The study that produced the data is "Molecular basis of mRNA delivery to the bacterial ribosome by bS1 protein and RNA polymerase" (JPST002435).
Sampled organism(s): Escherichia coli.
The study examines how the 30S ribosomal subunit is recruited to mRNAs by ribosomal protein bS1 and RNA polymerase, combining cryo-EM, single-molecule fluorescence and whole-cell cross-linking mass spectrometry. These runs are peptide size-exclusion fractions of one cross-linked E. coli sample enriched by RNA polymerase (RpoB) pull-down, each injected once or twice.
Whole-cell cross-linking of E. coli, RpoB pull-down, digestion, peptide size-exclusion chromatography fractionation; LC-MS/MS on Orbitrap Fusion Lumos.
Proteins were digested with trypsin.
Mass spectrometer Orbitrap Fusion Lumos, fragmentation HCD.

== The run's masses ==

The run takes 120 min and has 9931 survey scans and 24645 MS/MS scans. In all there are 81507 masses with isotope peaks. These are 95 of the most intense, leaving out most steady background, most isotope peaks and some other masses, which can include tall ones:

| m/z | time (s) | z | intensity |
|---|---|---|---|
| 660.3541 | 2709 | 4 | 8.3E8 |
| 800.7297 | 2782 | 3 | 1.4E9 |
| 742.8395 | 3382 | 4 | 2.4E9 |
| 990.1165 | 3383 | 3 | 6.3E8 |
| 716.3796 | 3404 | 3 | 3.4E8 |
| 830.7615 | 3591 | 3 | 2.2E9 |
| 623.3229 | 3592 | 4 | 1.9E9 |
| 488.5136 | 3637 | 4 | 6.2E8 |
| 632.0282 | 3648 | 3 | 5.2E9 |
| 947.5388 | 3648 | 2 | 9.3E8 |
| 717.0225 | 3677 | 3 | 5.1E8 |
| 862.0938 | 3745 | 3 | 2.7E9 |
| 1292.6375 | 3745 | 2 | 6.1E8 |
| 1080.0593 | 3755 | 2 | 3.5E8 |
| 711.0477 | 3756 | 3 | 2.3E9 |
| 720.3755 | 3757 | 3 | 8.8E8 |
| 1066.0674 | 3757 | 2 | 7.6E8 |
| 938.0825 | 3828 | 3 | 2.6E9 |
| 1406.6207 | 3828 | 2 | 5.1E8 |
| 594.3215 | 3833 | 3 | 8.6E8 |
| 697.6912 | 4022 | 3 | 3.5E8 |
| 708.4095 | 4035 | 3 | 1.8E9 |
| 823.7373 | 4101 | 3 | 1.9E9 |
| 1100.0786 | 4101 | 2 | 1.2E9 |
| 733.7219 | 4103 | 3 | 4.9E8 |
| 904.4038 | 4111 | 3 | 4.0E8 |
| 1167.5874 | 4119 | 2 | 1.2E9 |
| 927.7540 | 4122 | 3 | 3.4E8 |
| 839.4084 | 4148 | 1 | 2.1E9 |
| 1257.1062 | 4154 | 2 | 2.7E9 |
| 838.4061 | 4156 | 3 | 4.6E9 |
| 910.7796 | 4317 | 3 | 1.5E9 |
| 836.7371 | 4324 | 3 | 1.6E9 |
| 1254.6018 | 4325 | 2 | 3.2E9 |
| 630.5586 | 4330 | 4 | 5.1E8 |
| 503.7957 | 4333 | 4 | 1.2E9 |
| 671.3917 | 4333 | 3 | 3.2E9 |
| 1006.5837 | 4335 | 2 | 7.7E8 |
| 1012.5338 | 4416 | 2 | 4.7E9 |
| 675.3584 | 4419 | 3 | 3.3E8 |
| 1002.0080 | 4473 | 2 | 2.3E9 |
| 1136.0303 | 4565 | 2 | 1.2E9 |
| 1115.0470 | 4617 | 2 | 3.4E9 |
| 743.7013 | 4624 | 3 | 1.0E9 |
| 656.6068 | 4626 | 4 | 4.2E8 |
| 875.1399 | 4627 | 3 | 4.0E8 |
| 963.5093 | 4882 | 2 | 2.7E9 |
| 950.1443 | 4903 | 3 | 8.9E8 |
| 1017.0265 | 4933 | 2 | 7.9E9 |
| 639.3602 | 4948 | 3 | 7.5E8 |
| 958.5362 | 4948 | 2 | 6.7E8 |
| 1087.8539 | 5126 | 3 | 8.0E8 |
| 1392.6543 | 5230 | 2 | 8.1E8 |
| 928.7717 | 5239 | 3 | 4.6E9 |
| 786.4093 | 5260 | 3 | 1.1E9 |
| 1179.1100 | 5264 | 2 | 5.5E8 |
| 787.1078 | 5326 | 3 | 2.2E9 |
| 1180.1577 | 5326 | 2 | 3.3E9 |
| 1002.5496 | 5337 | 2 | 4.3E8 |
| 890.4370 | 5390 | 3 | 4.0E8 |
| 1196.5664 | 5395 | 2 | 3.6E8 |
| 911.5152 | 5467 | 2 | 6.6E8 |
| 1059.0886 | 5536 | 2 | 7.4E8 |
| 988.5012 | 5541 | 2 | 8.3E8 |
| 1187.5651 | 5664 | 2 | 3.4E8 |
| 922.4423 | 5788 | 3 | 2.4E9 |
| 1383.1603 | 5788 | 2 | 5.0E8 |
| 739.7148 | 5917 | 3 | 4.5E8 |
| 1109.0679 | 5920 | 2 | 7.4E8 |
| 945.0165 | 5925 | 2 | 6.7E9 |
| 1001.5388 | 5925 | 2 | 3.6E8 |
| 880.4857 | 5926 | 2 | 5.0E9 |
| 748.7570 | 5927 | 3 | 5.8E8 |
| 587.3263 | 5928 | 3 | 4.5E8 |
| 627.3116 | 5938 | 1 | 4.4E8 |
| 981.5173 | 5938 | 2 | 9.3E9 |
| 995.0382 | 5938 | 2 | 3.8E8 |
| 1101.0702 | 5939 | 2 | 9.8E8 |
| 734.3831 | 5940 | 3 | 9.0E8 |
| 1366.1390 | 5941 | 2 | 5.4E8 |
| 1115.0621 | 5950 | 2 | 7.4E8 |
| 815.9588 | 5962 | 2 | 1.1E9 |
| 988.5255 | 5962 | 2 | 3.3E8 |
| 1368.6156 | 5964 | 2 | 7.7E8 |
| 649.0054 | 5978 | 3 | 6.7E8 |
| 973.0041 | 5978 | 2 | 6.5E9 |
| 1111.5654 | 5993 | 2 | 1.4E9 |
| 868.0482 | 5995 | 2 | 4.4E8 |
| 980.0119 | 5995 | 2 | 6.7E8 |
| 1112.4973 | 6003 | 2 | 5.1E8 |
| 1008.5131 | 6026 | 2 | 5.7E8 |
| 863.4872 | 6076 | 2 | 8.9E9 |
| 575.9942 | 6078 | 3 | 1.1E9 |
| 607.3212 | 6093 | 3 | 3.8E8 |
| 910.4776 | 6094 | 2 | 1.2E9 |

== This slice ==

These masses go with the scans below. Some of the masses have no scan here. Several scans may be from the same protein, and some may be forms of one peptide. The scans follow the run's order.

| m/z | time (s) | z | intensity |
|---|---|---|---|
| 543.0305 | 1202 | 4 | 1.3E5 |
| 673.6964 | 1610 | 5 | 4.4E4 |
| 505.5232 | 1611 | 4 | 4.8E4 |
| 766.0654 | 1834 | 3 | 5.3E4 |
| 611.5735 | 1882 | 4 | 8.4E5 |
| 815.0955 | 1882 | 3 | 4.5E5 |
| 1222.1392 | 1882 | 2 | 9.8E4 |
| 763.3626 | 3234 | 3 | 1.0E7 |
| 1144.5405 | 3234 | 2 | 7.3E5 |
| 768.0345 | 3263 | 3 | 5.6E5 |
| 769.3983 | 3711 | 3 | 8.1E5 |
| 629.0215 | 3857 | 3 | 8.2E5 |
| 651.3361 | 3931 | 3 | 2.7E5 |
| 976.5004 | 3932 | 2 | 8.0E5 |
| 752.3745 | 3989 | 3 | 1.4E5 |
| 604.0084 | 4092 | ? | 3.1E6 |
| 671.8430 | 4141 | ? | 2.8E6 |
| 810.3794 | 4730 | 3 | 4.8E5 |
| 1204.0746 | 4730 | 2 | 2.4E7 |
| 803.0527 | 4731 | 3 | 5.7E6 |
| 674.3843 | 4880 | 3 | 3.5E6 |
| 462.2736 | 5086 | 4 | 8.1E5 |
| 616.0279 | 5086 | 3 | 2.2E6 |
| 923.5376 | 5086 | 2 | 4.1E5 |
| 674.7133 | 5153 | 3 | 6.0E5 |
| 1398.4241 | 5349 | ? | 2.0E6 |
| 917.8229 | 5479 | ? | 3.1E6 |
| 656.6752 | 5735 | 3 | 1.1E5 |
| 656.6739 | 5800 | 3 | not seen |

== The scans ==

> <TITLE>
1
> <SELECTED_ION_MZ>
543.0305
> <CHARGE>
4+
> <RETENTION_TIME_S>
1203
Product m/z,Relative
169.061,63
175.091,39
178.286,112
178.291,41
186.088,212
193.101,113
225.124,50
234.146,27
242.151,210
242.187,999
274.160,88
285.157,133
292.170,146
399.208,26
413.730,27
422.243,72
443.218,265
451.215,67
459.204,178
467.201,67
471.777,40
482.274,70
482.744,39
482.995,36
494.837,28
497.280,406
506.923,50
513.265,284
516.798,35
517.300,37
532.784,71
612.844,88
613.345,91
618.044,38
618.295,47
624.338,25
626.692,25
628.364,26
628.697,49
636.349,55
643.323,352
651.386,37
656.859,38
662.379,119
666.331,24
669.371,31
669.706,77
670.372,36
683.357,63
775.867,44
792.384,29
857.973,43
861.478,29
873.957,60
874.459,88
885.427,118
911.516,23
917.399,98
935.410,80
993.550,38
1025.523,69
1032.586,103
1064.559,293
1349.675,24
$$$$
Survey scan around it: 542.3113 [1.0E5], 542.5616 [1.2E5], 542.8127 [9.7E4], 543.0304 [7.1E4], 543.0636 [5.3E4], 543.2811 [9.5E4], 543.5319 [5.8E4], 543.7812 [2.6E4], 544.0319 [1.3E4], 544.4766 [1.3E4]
First choice: unassigned

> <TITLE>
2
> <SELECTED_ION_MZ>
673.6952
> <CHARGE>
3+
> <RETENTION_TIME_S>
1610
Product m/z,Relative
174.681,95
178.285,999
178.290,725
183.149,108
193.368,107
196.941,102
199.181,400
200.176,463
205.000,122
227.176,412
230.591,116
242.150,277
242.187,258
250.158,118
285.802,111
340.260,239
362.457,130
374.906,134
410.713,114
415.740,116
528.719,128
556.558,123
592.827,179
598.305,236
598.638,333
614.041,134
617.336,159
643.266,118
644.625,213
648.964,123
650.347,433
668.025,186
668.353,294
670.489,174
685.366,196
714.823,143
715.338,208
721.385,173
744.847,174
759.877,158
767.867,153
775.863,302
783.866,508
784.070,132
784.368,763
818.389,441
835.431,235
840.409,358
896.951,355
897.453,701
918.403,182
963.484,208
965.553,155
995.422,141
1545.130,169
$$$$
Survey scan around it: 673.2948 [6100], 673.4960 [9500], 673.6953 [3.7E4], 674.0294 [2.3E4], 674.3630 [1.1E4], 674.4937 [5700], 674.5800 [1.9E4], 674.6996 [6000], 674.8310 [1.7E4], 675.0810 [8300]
First choice: unidentified

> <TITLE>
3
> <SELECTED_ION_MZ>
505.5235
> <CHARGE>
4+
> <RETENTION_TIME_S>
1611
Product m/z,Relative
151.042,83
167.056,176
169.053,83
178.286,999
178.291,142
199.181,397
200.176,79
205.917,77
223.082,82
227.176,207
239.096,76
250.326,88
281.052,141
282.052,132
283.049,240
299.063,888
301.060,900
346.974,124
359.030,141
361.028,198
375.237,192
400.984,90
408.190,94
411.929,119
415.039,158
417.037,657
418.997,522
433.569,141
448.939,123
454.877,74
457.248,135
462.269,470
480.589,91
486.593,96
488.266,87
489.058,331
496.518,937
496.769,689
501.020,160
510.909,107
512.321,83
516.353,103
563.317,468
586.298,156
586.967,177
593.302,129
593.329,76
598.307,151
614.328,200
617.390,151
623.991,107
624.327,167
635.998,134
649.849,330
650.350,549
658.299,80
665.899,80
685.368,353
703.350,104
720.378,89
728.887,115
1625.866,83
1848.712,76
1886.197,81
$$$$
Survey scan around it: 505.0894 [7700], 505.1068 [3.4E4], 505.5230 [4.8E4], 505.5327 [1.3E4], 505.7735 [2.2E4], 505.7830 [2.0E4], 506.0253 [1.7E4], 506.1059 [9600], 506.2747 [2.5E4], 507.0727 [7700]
First choice: unassigned

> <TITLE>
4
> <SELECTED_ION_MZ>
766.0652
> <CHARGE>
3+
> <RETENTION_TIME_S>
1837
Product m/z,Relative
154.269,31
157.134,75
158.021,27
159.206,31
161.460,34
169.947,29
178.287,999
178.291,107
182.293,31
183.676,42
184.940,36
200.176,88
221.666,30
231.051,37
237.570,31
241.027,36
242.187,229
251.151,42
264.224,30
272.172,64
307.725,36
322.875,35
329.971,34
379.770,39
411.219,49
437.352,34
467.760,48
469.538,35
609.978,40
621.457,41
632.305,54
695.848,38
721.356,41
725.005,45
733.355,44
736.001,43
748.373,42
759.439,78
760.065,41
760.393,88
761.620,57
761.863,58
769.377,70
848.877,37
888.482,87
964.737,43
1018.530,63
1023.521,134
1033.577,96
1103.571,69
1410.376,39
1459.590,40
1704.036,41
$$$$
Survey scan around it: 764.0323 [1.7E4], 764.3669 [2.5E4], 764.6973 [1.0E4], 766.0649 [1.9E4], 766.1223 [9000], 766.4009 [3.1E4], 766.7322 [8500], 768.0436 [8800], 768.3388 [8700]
First choice: LHAVRDELVC[+57.0215]SQENGTVQIK
Estimated confidence: fairly high, 90%
From: Exoribonuclease 2 (rnb, Q8X7D6)
Annotated peaks: y2-H2O = 242.187 | b2 = 251.151 | b7(2+) = 411.219 | b8(2+) = 467.760 | y11(2+) = 632.305 | b12-H2O(2+) = 695.848 | y7 = 759.439 | precursor-H2O(3+) = 760.065 | precursor-NH3(3+) = 760.393 | b13(2+) = 769.377 | y8 = 888.482 | y18(2+) = 1023.521 | b9 = 1033.577 | y10 = 1103.571

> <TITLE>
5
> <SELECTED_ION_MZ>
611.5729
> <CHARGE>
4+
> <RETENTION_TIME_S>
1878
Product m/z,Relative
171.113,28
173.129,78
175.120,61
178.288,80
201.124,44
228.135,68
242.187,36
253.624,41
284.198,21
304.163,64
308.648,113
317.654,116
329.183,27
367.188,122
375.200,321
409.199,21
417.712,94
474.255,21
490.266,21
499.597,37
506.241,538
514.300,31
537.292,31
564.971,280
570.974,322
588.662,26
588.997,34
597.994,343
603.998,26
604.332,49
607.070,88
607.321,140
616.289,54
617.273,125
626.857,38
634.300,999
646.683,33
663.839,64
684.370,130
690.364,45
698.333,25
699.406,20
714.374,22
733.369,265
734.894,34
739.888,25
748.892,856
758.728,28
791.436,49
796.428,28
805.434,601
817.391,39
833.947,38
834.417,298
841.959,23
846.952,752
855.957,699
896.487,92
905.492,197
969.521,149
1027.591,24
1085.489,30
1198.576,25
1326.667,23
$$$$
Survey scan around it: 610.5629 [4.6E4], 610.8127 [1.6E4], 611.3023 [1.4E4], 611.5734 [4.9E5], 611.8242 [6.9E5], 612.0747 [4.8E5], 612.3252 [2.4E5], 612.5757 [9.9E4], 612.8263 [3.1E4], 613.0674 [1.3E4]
First choice: AVIKGETATRPQDEITVQMAER
Estimated confidence: high, 99%
From: Exoribonuclease 2 (rnb, Q8X7D6)
Annotated peaks: b2 = 171.113 | int TV-CO = 173.129 | y1 = 175.120 | int TV = 201.124 | int VQ = 228.135 | int IK = 242.187 | y4(2+) = 253.624 | b3 = 284.198 | y2 = 304.163 | y5-H2O(2+) = 308.648 | y5(2+) = 317.654 | int TVQ = 329.183 | y6(2+) = 367.188 | y3 = 375.200 | y7-NH3(2+) = 409.199 | y7(2+) = 417.712 | y8(2+) = 474.255 | b14(3+) = 499.597 | y4 = 506.241 | b10(2+) = 514.300 | b15(3+) = 537.292 | b16(3+) = 570.974 | b17(3+) = 603.998 | b17(3+) M+1 = 604.332 | precursor-H2O(4+) = 607.070 | precursor-NH3(4+) = 607.321 | y5-H2O = 616.289 | y5-NH3 = 617.273 | b12(2+) = 626.857 | y5 = 634.300 | b18(3+) = 646.683 | b13(2+) = 684.370 | b19(3+) = 690.364 | b7 = 699.406 | y6 = 733.369 | b14-H2O(2+) = 739.888 | b14(2+) = 748.892 | b15-H2O(2+) = 796.428 | b15(2+) = 805.434 | y7-NH3 = 817.391 | y7 = 834.417 | b16-H2O(2+) = 846.952 | b16(2+) = 855.957 | b17-H2O(2+) = 896.487 | b17(2+) = 905.492 | b18(2+) = 969.521 | b10 = 1027.591

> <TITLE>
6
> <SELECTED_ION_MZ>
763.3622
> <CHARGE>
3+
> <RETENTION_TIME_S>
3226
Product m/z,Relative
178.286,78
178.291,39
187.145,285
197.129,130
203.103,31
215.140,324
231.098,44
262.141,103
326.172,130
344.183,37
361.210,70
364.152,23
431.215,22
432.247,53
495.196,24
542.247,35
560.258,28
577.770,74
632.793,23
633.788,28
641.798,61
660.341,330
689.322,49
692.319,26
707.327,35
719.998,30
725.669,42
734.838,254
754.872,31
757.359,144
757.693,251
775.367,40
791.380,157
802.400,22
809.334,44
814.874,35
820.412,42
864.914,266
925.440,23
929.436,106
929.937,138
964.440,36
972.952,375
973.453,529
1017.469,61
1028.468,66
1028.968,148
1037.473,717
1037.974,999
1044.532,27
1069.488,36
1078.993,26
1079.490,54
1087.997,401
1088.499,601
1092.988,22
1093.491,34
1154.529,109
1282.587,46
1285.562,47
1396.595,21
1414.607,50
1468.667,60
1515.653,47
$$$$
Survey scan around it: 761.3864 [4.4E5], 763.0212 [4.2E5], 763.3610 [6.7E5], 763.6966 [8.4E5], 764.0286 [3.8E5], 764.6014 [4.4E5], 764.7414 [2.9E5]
First choice: ITESEFLWQHNQDPMAVDK
Estimated confidence: high, 99%
From: Transaldolase B (talB, P0A871)
Annotated peaks: a2 = 187.145 | b2-H2O = 197.129 | int TE-CO = 203.103 | b2 = 215.140 | int TE = 231.098 | y2 = 262.141 | b3-H2O = 326.172 | b3 = 344.183 | y3 = 361.210 | int SEF = 364.152 | b4 = 431.215 | y4 = 432.247 | int HNQD = 495.196 | b5-H2O = 542.247 | b5 = 560.258 | y10(2+) = 577.770 | y11-H2O(2+) = 632.793 | y11(2+) = 641.798 | y6 = 660.341 | b6-H2O = 689.322 | b6 = 707.327 | y18(3+) = 725.669 | y12(2+) = 734.838 | b12(2+) = 757.359 | precursor-NH3(3+) = 757.693 | y7 = 775.367 | y13(2+) = 791.380 | b7-H2O = 802.400 | b13(2+) = 814.874 | b7 = 820.412 | y14(2+) = 864.914 | y15(2+) = 929.436 | y15(2+) M+1 = 929.937 | b16(2+) = 964.440 | y16(2+) = 972.952 | y16(2+) M+1 = 973.453 | y9 = 1017.469 | y17-H2O(2+) = 1028.468 | y17-NH3(2+) = 1028.968 | y17(2+) = 1037.473 | y17(2+) M+1 = 1037.974 | y18-H2O(2+) = 1078.993 | y18-NH3(2+) = 1079.490 | y18(2+) = 1087.997 | y18(2+) M+1 = 1088.499 | y10 = 1154.529 | y11 = 1282.587 | y12 = 1468.667

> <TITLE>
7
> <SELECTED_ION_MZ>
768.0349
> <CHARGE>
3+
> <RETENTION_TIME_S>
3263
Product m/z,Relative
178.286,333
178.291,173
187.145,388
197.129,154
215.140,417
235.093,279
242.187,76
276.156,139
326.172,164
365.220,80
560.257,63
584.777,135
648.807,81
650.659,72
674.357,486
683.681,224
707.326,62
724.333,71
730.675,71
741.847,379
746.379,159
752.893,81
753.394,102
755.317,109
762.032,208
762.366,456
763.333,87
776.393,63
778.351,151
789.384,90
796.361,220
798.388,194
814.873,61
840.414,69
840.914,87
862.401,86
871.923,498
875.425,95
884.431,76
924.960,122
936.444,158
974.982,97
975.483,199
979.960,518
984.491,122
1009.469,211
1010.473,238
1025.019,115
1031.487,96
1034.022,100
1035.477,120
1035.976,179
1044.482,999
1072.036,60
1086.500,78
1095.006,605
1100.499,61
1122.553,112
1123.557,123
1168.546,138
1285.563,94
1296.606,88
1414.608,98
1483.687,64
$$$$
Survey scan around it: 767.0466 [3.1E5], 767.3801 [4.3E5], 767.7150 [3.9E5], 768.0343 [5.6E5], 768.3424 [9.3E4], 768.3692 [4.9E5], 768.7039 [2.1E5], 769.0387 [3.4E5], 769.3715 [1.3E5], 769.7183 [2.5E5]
First choice: no reliable match

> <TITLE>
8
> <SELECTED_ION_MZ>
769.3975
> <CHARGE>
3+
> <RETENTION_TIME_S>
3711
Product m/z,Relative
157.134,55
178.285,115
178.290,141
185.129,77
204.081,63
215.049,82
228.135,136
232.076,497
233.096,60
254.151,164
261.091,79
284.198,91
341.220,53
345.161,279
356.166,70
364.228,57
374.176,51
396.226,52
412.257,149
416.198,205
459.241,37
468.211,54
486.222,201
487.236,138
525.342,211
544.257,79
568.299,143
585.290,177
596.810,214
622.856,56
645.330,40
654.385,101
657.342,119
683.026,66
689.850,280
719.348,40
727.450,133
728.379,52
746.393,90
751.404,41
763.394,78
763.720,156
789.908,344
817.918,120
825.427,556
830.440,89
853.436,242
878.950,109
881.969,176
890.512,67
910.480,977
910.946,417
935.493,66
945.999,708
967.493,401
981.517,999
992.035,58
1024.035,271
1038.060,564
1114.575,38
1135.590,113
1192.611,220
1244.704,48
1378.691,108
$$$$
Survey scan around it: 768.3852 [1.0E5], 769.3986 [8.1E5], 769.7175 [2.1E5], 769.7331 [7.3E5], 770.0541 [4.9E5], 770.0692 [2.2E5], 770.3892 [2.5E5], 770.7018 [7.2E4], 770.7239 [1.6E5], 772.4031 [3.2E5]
First choice: AC[+57.0215]IAAGIASLWGPAHGGANEAALK
Estimated confidence: high, 99%
From: Citrate synthase (gltA, P0ABH7)
Annotated peaks: int IA-CO = 157.134 | int IA = 185.129 | a2 = 204.081 | b2 = 232.076 | b3 = 345.161 | b4 = 416.198 | a5 = 459.241 | b5 = 487.236 | b6 = 544.257 | y12(2+) = 568.299 | y13(2+) = 596.810 | b7 = 657.342 | y14(2+) = 689.850 | b8 = 728.379 | y15(2+) = 746.393 | precursor-H2O(3+) = 763.394 | precursor-NH3(3+) = 763.720 | y16(2+) = 789.908 | y17(2+) = 825.427 | y9 = 830.440 | y18(2+) = 881.969 | y19(2+) = 910.480 | y20(2+) = 945.999 | y10 = 967.493 | y21(2+) = 981.517 | y22(2+) = 1038.060 | b11 = 1114.575 | y12 = 1135.590 | y13 = 1192.611 | y14 = 1378.691

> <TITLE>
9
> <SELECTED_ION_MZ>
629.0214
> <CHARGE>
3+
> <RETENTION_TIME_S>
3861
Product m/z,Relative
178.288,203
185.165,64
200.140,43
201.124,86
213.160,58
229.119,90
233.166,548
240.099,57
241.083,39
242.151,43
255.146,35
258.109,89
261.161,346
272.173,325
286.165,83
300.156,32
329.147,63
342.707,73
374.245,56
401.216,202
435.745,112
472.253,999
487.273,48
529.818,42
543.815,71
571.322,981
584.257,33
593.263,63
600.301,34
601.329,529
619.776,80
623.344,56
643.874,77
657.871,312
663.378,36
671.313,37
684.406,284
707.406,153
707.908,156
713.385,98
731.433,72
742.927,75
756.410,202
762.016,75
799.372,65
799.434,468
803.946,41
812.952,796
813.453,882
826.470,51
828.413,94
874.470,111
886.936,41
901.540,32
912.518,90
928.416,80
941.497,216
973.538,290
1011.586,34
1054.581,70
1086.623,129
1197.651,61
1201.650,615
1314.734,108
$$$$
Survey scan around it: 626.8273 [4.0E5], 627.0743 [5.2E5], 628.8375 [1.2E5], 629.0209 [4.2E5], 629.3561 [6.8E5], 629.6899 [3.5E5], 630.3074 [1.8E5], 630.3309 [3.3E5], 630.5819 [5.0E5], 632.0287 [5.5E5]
First choice: FILGEKGEVLDIVAEPR
Estimated confidence: high, 99%
From: Exoribonuclease 2 (rnb, Q8X7D6)
Annotated peaks: int VL-CO = 185.165 | int EV-CO = 201.124 | int VL = 213.160 | int EV = 229.119 | a2 = 233.166 | y2-NH3 = 255.146 | b2 = 261.161 | y2 = 272.173 | y5(2+) = 286.165 | int LGE = 300.156 | y6(2+) = 342.707 | b3 = 374.245 | y3 = 401.216 | y4 = 472.253 | b9(2+) = 487.273 | b10(2+) = 543.815 | y5 = 571.322 | b11(2+) = 601.329 | precursor-NH3(3+) = 623.344 | b12(2+) = 657.871 | y12(2+) = 663.378 | y6 = 684.406 | b13(2+) = 707.406 | b13(2+) M+1 = 707.908 | b14(2+) = 742.927 | y14(2+) = 756.410 | y7 = 799.434 | y15-H2O(2+) = 803.946 | y15(2+) = 812.952 | y15(2+) M+1 = 813.453 | b8 = 874.470 | y8 = 912.518 | b9 = 973.538 | y9 = 1011.586 | b10 = 1086.623 | y11 = 1197.651 | b11 = 1201.650 | b12 = 1314.734

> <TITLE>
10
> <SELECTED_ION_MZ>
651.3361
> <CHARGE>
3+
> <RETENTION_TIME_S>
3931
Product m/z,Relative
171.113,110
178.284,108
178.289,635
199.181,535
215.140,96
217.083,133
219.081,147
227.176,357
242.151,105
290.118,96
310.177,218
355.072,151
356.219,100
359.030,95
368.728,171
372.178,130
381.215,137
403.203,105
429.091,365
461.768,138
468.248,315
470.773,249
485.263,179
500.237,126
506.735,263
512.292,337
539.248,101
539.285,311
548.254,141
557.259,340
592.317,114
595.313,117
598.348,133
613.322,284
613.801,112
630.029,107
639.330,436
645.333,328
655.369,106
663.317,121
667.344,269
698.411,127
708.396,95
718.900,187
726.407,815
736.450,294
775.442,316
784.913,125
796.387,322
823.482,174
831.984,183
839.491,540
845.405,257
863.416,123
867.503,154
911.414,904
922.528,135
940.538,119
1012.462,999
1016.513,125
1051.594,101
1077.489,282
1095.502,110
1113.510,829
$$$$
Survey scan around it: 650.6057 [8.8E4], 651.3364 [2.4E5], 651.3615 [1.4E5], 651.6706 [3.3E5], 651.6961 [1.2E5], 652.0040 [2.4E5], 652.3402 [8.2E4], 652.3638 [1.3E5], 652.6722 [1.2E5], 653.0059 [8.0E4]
First choice: LLEELGAITTDEQASAYK
Estimated confidence: high, 99%
From: ATP-dependent RNA helicase HrpA (hrpA, P43329)
Annotated peaks: int LG = 171.113 | a2 = 199.181 | int IT = 215.140 | int TD = 217.083 | b2 = 227.176 | int LGA = 242.151 | y2 = 310.177 | b3 = 356.219 | int LEE = 372.178 | y3 = 381.215 | y4 = 468.248 | b4 = 485.263 | y9(2+) = 506.735 | y5 = 539.285 | y10-H2O(2+) = 548.254 | y10(2+) = 557.259 | b5 = 598.348 | y11(2+) = 613.801 | precursor-H2O(3+) = 645.333 | b6 = 655.369 | y6 = 667.344 | a7 = 698.411 | b7-H2O = 708.396 | b7 = 726.407 | y7 = 796.387 | b8 = 839.491 | y16(2+) = 863.416 | y8 = 911.414 | b9-H2O = 922.528 | b9 = 940.538 | y9 = 1012.462 | y10-H2O = 1095.502 | y10 = 1113.510
Likely interfering peptide: M[+15.9949]AALIQSGLDLSPIITHR, 3+, precursor 651.36. Ions: b2 = 219.081 | b3 = 290.118 | b4 = 403.203 | y6 = 736.450 | y7 = 823.482 | b10 = 1016.513 | y9 = 1051.594

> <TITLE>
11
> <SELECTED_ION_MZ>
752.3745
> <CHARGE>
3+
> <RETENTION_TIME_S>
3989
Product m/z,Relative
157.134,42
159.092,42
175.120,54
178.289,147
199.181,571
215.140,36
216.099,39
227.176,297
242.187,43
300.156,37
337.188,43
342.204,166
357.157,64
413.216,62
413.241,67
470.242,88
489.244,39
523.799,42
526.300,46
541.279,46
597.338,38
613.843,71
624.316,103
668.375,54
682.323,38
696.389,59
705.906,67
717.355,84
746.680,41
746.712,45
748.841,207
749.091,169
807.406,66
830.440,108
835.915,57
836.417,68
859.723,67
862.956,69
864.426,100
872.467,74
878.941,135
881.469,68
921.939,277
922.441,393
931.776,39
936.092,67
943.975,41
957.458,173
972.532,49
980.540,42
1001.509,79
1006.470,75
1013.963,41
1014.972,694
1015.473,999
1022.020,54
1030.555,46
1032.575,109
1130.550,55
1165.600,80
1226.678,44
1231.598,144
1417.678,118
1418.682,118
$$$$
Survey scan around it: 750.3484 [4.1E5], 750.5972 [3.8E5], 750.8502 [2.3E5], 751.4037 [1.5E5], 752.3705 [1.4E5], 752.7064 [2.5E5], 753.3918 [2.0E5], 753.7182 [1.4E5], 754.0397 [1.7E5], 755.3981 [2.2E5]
First choice: LIDAN[+0.9840]GGPVWTEEGFAALHEK
Estimated confidence: high, 99%
From: ATP-dependent RNA helicase HrpA (hrpA, P43329)
Annotated peaks: imm(W) = 159.092 | a2 = 199.181 | b2 = 227.176 | int IDA = 300.156 | b3 = 342.204 | y3 = 413.216 | b4 = 413.241 | y4 = 526.300 | y5 = 597.338 | y6 = 668.375 | y14(2+) = 807.406 | y15(2+) = 835.915 | y15(2+) M+1 = 836.417 | y16(2+) = 864.426 | y8 = 872.467 | y17(2+) = 921.939 | y17(2+) M+1 = 922.441 | y18(2+) = 957.458 | y9 = 1001.509 | y19(2+) = 1014.972 | y19(2+) M+1 = 1015.473 | y10 = 1130.550 | y11 = 1231.598 | y12 = 1417.678 | y12 M+1 = 1418.682

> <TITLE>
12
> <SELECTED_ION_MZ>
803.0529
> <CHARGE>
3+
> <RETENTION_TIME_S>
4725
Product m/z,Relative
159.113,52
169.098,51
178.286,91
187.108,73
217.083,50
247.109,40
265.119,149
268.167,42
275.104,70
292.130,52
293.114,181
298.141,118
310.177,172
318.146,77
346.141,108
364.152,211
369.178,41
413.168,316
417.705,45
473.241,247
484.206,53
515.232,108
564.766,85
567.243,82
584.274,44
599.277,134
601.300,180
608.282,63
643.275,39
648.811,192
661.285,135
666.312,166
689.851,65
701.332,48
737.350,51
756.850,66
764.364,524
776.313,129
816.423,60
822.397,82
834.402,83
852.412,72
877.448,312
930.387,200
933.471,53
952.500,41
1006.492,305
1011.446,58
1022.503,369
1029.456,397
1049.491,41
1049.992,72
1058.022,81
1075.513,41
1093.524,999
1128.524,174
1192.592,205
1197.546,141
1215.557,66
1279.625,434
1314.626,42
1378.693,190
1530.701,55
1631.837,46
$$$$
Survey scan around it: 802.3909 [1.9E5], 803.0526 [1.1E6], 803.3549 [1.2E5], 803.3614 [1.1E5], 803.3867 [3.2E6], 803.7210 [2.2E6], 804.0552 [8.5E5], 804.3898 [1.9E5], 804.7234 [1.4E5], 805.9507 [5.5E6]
First choice: EYAPAEDPGVVSVSEIYQYYK
Estimated confidence: high, 99%
From: Transaldolase B (talB, P0A871)
Annotated peaks: int VS-CO = 159.113 | int AP = 169.098 | int VS = 187.108 | int SE = 217.083 | a2 = 265.119 | b2-H2O = 275.104 | int YQ = 292.130 | b2 = 293.114 | int PAE = 298.141 | y2 = 310.177 | b3-H2O = 346.141 | b3 = 364.152 | int APAE = 369.178 | int PAED = 413.168 | y3 = 473.241 | int PAEDPG = 567.243 | y4-NH3 = 584.274 | y4 = 601.300 | b6-H2O = 643.275 | b6 = 661.285 | y11(2+) = 689.851 | y5 = 764.364 | b7 = 776.313 | y14(2+) = 816.423 | y6 = 877.448 | b9 = 930.387 | y7 = 1006.492 | b10-H2O = 1011.446 | y18(2+) = 1022.503 | b10 = 1029.456 | y19(2+) = 1058.022 | y8-H2O = 1075.513 | y8 = 1093.524 | b11 = 1128.524 | y9 = 1192.592 | b12-H2O = 1197.546 | b12 = 1215.557 | y10 = 1279.625 | b13 = 1314.626 | y11 = 1378.693 | b15 = 1530.701 | y14 = 1631.837

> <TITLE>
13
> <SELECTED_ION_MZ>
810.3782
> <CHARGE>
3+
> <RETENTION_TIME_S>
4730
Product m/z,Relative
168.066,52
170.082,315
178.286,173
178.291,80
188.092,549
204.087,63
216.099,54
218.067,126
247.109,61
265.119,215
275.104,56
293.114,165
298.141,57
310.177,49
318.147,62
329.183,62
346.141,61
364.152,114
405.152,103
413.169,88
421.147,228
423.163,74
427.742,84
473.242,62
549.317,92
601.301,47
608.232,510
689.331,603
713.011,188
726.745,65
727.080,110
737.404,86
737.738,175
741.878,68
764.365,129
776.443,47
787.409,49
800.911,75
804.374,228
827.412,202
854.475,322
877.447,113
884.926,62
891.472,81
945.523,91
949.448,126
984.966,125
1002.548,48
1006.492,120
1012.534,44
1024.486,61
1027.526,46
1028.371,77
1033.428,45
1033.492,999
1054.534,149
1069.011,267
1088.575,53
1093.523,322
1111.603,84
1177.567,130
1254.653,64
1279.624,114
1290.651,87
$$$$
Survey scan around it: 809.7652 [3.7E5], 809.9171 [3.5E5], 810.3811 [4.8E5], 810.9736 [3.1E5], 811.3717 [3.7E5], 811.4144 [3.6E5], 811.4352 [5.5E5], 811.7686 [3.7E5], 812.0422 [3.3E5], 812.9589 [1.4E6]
Relative to scan 12, this peptide measures about 21.98 Da heavier. The peaks in common include scan 12's y2, y3, y4, y5, y6, y7, y8 and y10. Shifted by that mass, divided by the ion's charge: that scan's y18(2+) to 1033.492, y19(2+) to 1069.011.
First choice: EYAPAEDPGVVSVSEIYQYYK with a sodium ion in place of a proton (+21.982 Da) (unlocalised)
Estimated confidence: fairly high, 90%
From: Transaldolase B (talB, P0A871)
Annotated peaks: a2 = 265.119 | b2-H2O = 275.104 | b2 = 293.114 | int PAE = 298.141 | y2 = 310.177 | b3-H2O = 346.141 | b3 = 364.152 | y3 = 473.242 | y4 = 601.301 | y18(3+) = 689.331 | y19(3+) = 713.011 | y5 = 764.365 | precursor-H2O(3+) = 804.374 | y6 = 877.447 | y15(2+) = 884.926 | y16(2+) = 949.448 | y17(2+) = 984.966 | y7 = 1006.492 | y18-H2O(2+) = 1024.486 | b10-H2O = 1033.428 | y18(2+) = 1033.492 | y19(2+) = 1069.011 | y8 = 1093.523 | y10 = 1279.624

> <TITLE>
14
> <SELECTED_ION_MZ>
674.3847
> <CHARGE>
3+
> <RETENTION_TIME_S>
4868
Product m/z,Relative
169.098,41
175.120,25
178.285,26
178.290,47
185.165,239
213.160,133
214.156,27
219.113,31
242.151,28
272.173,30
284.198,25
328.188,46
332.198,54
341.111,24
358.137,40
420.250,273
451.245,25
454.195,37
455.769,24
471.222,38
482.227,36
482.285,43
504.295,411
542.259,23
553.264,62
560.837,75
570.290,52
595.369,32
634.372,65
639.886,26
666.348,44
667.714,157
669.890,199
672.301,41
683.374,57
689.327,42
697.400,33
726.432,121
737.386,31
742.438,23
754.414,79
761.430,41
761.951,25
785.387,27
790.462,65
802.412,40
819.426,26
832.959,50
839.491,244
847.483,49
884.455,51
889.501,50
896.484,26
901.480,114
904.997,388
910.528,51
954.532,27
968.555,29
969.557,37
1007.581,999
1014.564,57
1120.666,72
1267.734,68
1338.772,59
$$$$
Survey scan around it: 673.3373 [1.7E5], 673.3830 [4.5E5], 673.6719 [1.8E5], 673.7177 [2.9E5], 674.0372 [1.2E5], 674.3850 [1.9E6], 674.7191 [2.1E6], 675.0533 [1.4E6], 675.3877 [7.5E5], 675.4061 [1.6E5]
First choice: LVDNGAIAFIPAPFLHAVR
Estimated confidence: high, 99%
From: Exoribonuclease 2 (rnb, Q8X7D6)
Annotated peaks: int PA = 169.098 | y1 = 175.120 | a2 = 185.165 | b2 = 213.160 | int AF = 219.113 | int GAI = 242.151 | b3 = 328.188 | int IAF = 332.198 | int DNGA = 358.137 | y7(2+) = 420.250 | y8(2+) = 455.769 | b5-NH3 = 482.227 | y4 = 482.285 | y9(2+) = 504.295 | b6-NH3 = 553.264 | y10(2+) = 560.837 | b6 = 570.290 | y5 = 595.369 | y11(2+) = 634.372 | b7-NH3 = 666.348 | y12(2+) = 669.890 | b7 = 683.374 | y13(2+) = 726.432 | b8-NH3 = 737.386 | y6 = 742.438 | b8 = 754.414 | y14(2+) = 761.951 | y15(2+) = 790.462 | y7 = 839.491 | y16(2+) = 847.483 | b9-NH3 = 884.455 | y17-NH3(2+) = 896.484 | b9 = 901.480 | y17(2+) = 904.997 | y8 = 910.528 | y18(2+) = 954.532 | y9 = 1007.581 | b10 = 1014.564 | y10 = 1120.666 | y11 = 1267.734 | y12 = 1338.772

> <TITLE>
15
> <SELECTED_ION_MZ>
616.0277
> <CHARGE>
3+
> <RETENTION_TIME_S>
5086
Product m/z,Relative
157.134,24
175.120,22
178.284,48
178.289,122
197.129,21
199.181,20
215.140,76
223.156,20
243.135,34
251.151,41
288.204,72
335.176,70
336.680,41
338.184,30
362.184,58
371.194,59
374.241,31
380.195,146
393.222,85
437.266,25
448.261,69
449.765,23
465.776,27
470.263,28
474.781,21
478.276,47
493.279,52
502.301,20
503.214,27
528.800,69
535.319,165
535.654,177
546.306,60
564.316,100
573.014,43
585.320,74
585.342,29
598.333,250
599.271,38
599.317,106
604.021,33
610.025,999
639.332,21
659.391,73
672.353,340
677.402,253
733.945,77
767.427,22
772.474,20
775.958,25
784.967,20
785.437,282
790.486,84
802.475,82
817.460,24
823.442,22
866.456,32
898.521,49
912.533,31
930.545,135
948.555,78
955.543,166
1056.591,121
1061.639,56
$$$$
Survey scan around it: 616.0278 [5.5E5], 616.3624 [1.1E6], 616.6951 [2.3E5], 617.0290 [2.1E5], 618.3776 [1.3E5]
First choice: EIHIALLTGLLSHIGMK
Estimated confidence: high, 99%
From: ATP-dependent RNA helicase HrpA (hrpA, P43329)
Annotated peaks: a2 = 215.140 | int IH-CO = 223.156 | b2 = 243.135 | int IH = 251.151 | y3 = 335.176 | y6(2+) = 336.680 | int LSH = 338.184 | b3-H2O = 362.184 | b3 = 380.195 | y7(2+) = 393.222 | b8-H2O(2+) = 437.266 | y4 = 448.261 | y8(2+) = 449.765 | b9-H2O(2+) = 465.776 | b9(2+) = 474.781 | y9(2+) = 478.276 | b4 = 493.279 | y10(2+) = 528.800 | y15(3+) = 535.319 | y15(3+) M+1 = 535.654 | b5-H2O = 546.306 | b5 = 564.316 | y16(3+) = 573.014 | y5 = 585.320 | y11(2+) = 585.342 | precursor-H2O(3+) = 610.025 | b6-H2O = 659.391 | y6 = 672.353 | b6 = 677.402 | y14(2+) = 733.945 | y7-H2O = 767.427 | b7-H2O = 772.474 | b15-H2O(2+) = 775.958 | b15(2+) = 784.967 | y7 = 785.437 | b7 = 790.486 | y15(2+) = 802.475 | y8 = 898.521 | b9-H2O = 930.545 | b9 = 948.555 | y9 = 955.543 | y10 = 1056.591 | b10 = 1061.639

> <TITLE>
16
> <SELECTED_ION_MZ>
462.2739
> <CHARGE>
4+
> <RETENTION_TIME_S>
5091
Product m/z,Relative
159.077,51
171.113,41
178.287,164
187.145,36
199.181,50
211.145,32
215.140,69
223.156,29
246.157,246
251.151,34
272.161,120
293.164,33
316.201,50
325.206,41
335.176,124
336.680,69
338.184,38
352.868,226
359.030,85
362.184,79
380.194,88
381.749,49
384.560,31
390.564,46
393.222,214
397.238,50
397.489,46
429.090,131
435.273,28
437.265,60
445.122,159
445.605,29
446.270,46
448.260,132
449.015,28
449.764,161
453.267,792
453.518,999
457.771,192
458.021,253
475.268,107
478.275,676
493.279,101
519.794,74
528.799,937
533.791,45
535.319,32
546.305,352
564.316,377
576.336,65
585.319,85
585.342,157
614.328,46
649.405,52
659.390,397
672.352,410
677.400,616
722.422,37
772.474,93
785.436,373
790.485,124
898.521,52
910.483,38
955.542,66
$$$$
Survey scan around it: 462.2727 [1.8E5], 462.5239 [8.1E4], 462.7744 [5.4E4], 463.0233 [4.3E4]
The same neutral mass as scan 15, in a different charge state and at about the same time. Shared peaks include that scan's y7(2+), y8, y8(2+), y9, y9(2+), y10(2+), y11(2+) and y15(3+).
First choice: EIHIALLTGLLSHIGMK
Estimated confidence: high, 99%
From: ATP-dependent RNA helicase HrpA (hrpA, P43329)
Annotated peaks: int TG = 159.077 | int GL = 171.113 | a2 = 215.140 | int IH-CO = 223.156 | int IH = 251.151 | int LTG = 272.161 | y5(2+) = 293.164 | y3 = 335.176 | y6(2+) = 336.680 | int LSH = 338.184 | y10(3+) = 352.868 | b3-H2O = 362.184 | b3 = 380.194 | y11(3+) = 390.564 | y7(2+) = 393.222 | int IHIA = 435.273 | b8-H2O(2+) = 437.265 | b8(2+) = 446.270 | y4 = 448.260 | y8(2+) = 449.764 | precursor-H2O(4+) = 457.771 | precursor-NH3(4+) = 458.021 | b4-H2O = 475.268 | y9(2+) = 478.275 | b4 = 493.279 | y10-H2O(2+) = 519.794 | y10(2+) = 528.799 | y15(3+) = 535.319 | b5-H2O = 546.305 | b5 = 564.316 | y11-H2O(2+) = 576.336 | y5 = 585.319 | y11(2+) = 585.342 | a6 = 649.405 | b6-H2O = 659.390 | y6 = 672.352 | b6 = 677.400 | b7-H2O = 772.474 | y7 = 785.436 | b7 = 790.485 | y8 = 898.521 | y9 = 955.542

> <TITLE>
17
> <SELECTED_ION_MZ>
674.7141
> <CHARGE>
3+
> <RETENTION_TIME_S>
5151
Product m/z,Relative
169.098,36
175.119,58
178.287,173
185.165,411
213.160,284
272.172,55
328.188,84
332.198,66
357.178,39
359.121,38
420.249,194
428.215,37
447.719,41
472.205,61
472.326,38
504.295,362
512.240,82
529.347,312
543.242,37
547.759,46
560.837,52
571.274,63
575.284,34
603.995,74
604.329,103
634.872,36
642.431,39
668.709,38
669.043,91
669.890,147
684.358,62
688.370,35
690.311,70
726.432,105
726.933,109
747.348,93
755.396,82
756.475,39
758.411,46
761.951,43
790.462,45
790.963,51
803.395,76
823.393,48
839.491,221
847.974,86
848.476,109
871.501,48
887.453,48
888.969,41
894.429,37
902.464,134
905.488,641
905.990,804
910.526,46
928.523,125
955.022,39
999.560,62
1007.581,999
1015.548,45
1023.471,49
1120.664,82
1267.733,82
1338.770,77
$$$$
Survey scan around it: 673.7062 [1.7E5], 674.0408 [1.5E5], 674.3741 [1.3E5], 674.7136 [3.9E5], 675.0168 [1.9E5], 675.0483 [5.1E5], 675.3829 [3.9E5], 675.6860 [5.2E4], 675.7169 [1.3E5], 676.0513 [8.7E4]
Relative to scan 14, the neutral mass is about 0.99 Da heavier. The peaks in common include scan 14's y10, y10(2+), y11, y12, y12(2+), y13(2+), y14(2+) and y15(2+). Shifted by that mass: scan 14's b6 to 571.274, b7 to 684.358, b8 to 755.396, b9 to 902.464, b10 to 1015.548.
First choice: LVDN[+0.9840]GAIAFIPAPFLHAVR
Estimated confidence: high, 98%
From: Exoribonuclease 2 (rnb, Q8X7D6)
Annotated peaks: int PA = 169.098 | y1 = 175.119 | a2 = 185.165 | b2 = 213.160 | b3 = 328.188 | int IAF = 332.198 | int N[+0.9840]GAI = 357.178 | int DN[+0.9840]GA = 359.121 | y7(2+) = 420.249 | y9(2+) = 504.295 | y10(2+) = 560.837 | b6 = 571.274 | y17(3+) = 603.995 | y17(3+) M+1 = 604.329 | precursor-H2O(3+) = 668.709 | precursor-NH3(3+) = 669.043 | y12(2+) = 669.890 | b7 = 684.358 | y13(2+) = 726.432 | y13(2+) M+1 = 726.933 | b8 = 755.396 | y14(2+) = 761.951 | y15(2+) = 790.462 | y15(2+) M+1 = 790.963 | y7 = 839.491 | y16(2+) = 847.974 | y16(2+) M+1 = 848.476 | b9 = 902.464 | y17(2+) = 905.488 | y17(2+) M+1 = 905.990 | y8 = 910.526 | y18(2+) = 955.022 | y9 = 1007.581 | b10 = 1015.548 | y10 = 1120.664 | y11 = 1267.733 | y12 = 1338.770

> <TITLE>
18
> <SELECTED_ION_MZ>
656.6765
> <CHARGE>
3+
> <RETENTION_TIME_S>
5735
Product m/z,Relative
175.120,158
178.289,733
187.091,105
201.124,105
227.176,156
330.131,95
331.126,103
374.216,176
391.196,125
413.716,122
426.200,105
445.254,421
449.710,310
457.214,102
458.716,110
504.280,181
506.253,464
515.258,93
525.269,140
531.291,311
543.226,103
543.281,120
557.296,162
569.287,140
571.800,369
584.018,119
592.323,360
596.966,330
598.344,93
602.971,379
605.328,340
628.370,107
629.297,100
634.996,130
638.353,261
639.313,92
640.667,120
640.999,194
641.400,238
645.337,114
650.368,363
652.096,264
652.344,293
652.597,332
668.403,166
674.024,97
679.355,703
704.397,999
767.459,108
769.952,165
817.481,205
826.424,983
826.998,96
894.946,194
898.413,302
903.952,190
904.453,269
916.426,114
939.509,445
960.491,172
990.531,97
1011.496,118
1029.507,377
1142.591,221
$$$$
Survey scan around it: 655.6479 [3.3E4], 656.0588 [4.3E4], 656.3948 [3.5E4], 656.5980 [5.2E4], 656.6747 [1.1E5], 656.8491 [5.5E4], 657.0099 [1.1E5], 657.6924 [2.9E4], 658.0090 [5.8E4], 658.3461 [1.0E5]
First choice: E[+14.0157]GINC[+57.0215]NLTLLFSFAQAR
Estimated confidence: medium, 80%
Runners-up: anything else [very low, 20%]
From: Transaldolase B (talB, P0A871) (or a close relative), if the peptide is right
Annotated peaks: y1 = 175.120 | y3 = 374.216 | y7(2+) = 413.716 | y4 = 445.254 | y5 = 592.323 | y6 = 679.355 | y7 = 826.424 | b8-H2O = 898.413 | b8 = 916.426 | y8 = 939.509 | b9-H2O = 1011.496 | b9 = 1029.507 | b10 = 1142.591

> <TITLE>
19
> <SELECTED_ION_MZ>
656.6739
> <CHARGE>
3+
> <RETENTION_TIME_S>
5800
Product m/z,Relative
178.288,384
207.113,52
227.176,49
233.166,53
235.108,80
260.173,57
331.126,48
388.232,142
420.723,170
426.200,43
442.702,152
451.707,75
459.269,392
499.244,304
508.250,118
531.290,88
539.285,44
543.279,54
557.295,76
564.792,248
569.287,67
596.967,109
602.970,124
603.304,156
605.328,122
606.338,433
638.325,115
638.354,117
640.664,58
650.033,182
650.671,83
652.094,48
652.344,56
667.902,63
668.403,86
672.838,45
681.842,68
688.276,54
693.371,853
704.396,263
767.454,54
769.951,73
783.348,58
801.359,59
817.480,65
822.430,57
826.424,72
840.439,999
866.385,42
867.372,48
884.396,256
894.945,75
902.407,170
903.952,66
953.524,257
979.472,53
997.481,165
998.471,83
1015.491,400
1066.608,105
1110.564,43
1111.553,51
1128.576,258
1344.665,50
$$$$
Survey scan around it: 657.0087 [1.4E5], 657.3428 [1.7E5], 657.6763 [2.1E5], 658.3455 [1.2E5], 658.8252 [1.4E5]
First choice: EGINC[+57.0215]NLTLLFSFAQAR[+14.0157]
Estimated confidence: fairly high, 85%
Runners-up: anything else [very low, 15%]
From: Transaldolase B (talB, P0A871) (or a close relative)
Annotated peaks: int FS-CO = 207.113 | int LL = 227.176 | int FS = 235.108 | y2 = 260.173 | y3 = 388.232 | y7(2+) = 420.723 | y4 = 459.269 | y5 = 606.338 | precursor-H2O(3+) = 650.671 | b6 = 688.276 | y6 = 693.371 | b7-H2O = 783.348 | b7 = 801.359 | y7-H2O = 822.430 | y14-NH3(2+) = 826.424 | y7 = 840.439 | b8-H2O = 884.396 | b8 = 902.407 | y8 = 953.524 | b9-H2O = 997.481 | b9-NH3 = 998.471 | b9 = 1015.491 | y9 = 1066.608 | b10-H2O = 1110.564 | b10-NH3 = 1111.553 | b10 = 1128.576 | b12-H2O = 1344.665

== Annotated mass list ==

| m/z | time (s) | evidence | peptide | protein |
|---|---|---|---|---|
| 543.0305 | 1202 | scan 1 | unknown | - |
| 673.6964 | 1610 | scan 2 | unknown | - |
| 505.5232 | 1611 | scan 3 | unknown | - |
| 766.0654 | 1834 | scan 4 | LHAVRDELVC[+57.0215]SQENGTVQIK | rnb |
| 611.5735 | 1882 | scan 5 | AVIKGETATRPQDEITVQMAER | rnb |
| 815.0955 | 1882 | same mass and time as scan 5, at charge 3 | AVIKGETATRPQDEITVQMAER | rnb |
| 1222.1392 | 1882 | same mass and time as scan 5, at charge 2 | AVIKGETATRPQDEITVQMAER | rnb |
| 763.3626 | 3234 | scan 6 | ITESEFLWQHNQDPMAVDK | talB |
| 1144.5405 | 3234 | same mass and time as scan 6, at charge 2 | ITESEFLWQHNQDPMAVDK | talB |
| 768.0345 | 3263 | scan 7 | unknown | - |
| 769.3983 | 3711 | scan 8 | AC[+57.0215]IAAGIASLWGPAHGGANEAALK | gltA |
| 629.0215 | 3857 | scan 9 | FILGEKGEVLDIVAEPR | rnb |
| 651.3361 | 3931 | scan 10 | LLEELGAITTDEQASAYK | hrpA |
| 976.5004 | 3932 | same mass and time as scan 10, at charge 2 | LLEELGAITTDEQASAYK | hrpA |
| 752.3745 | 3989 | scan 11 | LIDAN[+0.9840]GGPVWTEEGFAALHEK | hrpA |
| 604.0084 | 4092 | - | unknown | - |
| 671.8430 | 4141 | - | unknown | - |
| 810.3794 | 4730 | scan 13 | EYAPAEDPGVVSVSEIYQYYK with a sodium ion in place of a proton (+21.982 Da) (unlocalised) | talB |
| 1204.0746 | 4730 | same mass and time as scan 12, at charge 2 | EYAPAEDPGVVSVSEIYQYYK | talB |
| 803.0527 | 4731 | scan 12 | EYAPAEDPGVVSVSEIYQYYK | talB |
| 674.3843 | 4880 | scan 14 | LVDNGAIAFIPAPFLHAVR | rnb |
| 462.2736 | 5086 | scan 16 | EIHIALLTGLLSHIGMK | hrpA |
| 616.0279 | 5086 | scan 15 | EIHIALLTGLLSHIGMK | hrpA |
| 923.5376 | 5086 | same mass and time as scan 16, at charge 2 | EIHIALLTGLLSHIGMK | hrpA |
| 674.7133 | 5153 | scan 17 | LVDN[+0.9840]GAIAFIPAPFLHAVR | rnb |
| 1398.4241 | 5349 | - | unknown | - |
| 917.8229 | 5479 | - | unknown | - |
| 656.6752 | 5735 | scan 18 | E[+14.0157]GINC[+57.0215]NLTLLFSFAQAR (uncertain) | talB (or a close relative), if the peptide is right |
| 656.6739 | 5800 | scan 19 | EGINC[+57.0215]NLTLLFSFAQAR[+14.0157] | talB (or a close relative) |

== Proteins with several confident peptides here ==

- Scans 4, 5, 9, 14 and 17: 4 peptides of Exoribonuclease 2 (rnb, Q8X7D6). These scans cover residues 366-382, 513-534 and 580-613 of its 644 residues.
- Scans 6, 12, 13 and 19: 3 peptides of Transaldolase B (talB, P0A871). These scans cover residues 149-165, 194-214 and 276-294 of its 317 residues. 1 of the peptides could also come from a close relative. Scan 18 may belong here too.
- Scans 10, 11, 15 and 16: 3 peptides of ATP-dependent RNA helicase HrpA (hrpA, P43329). These scans cover residues 468-485, 621-637 and 1120-1140 of its 1300 residues.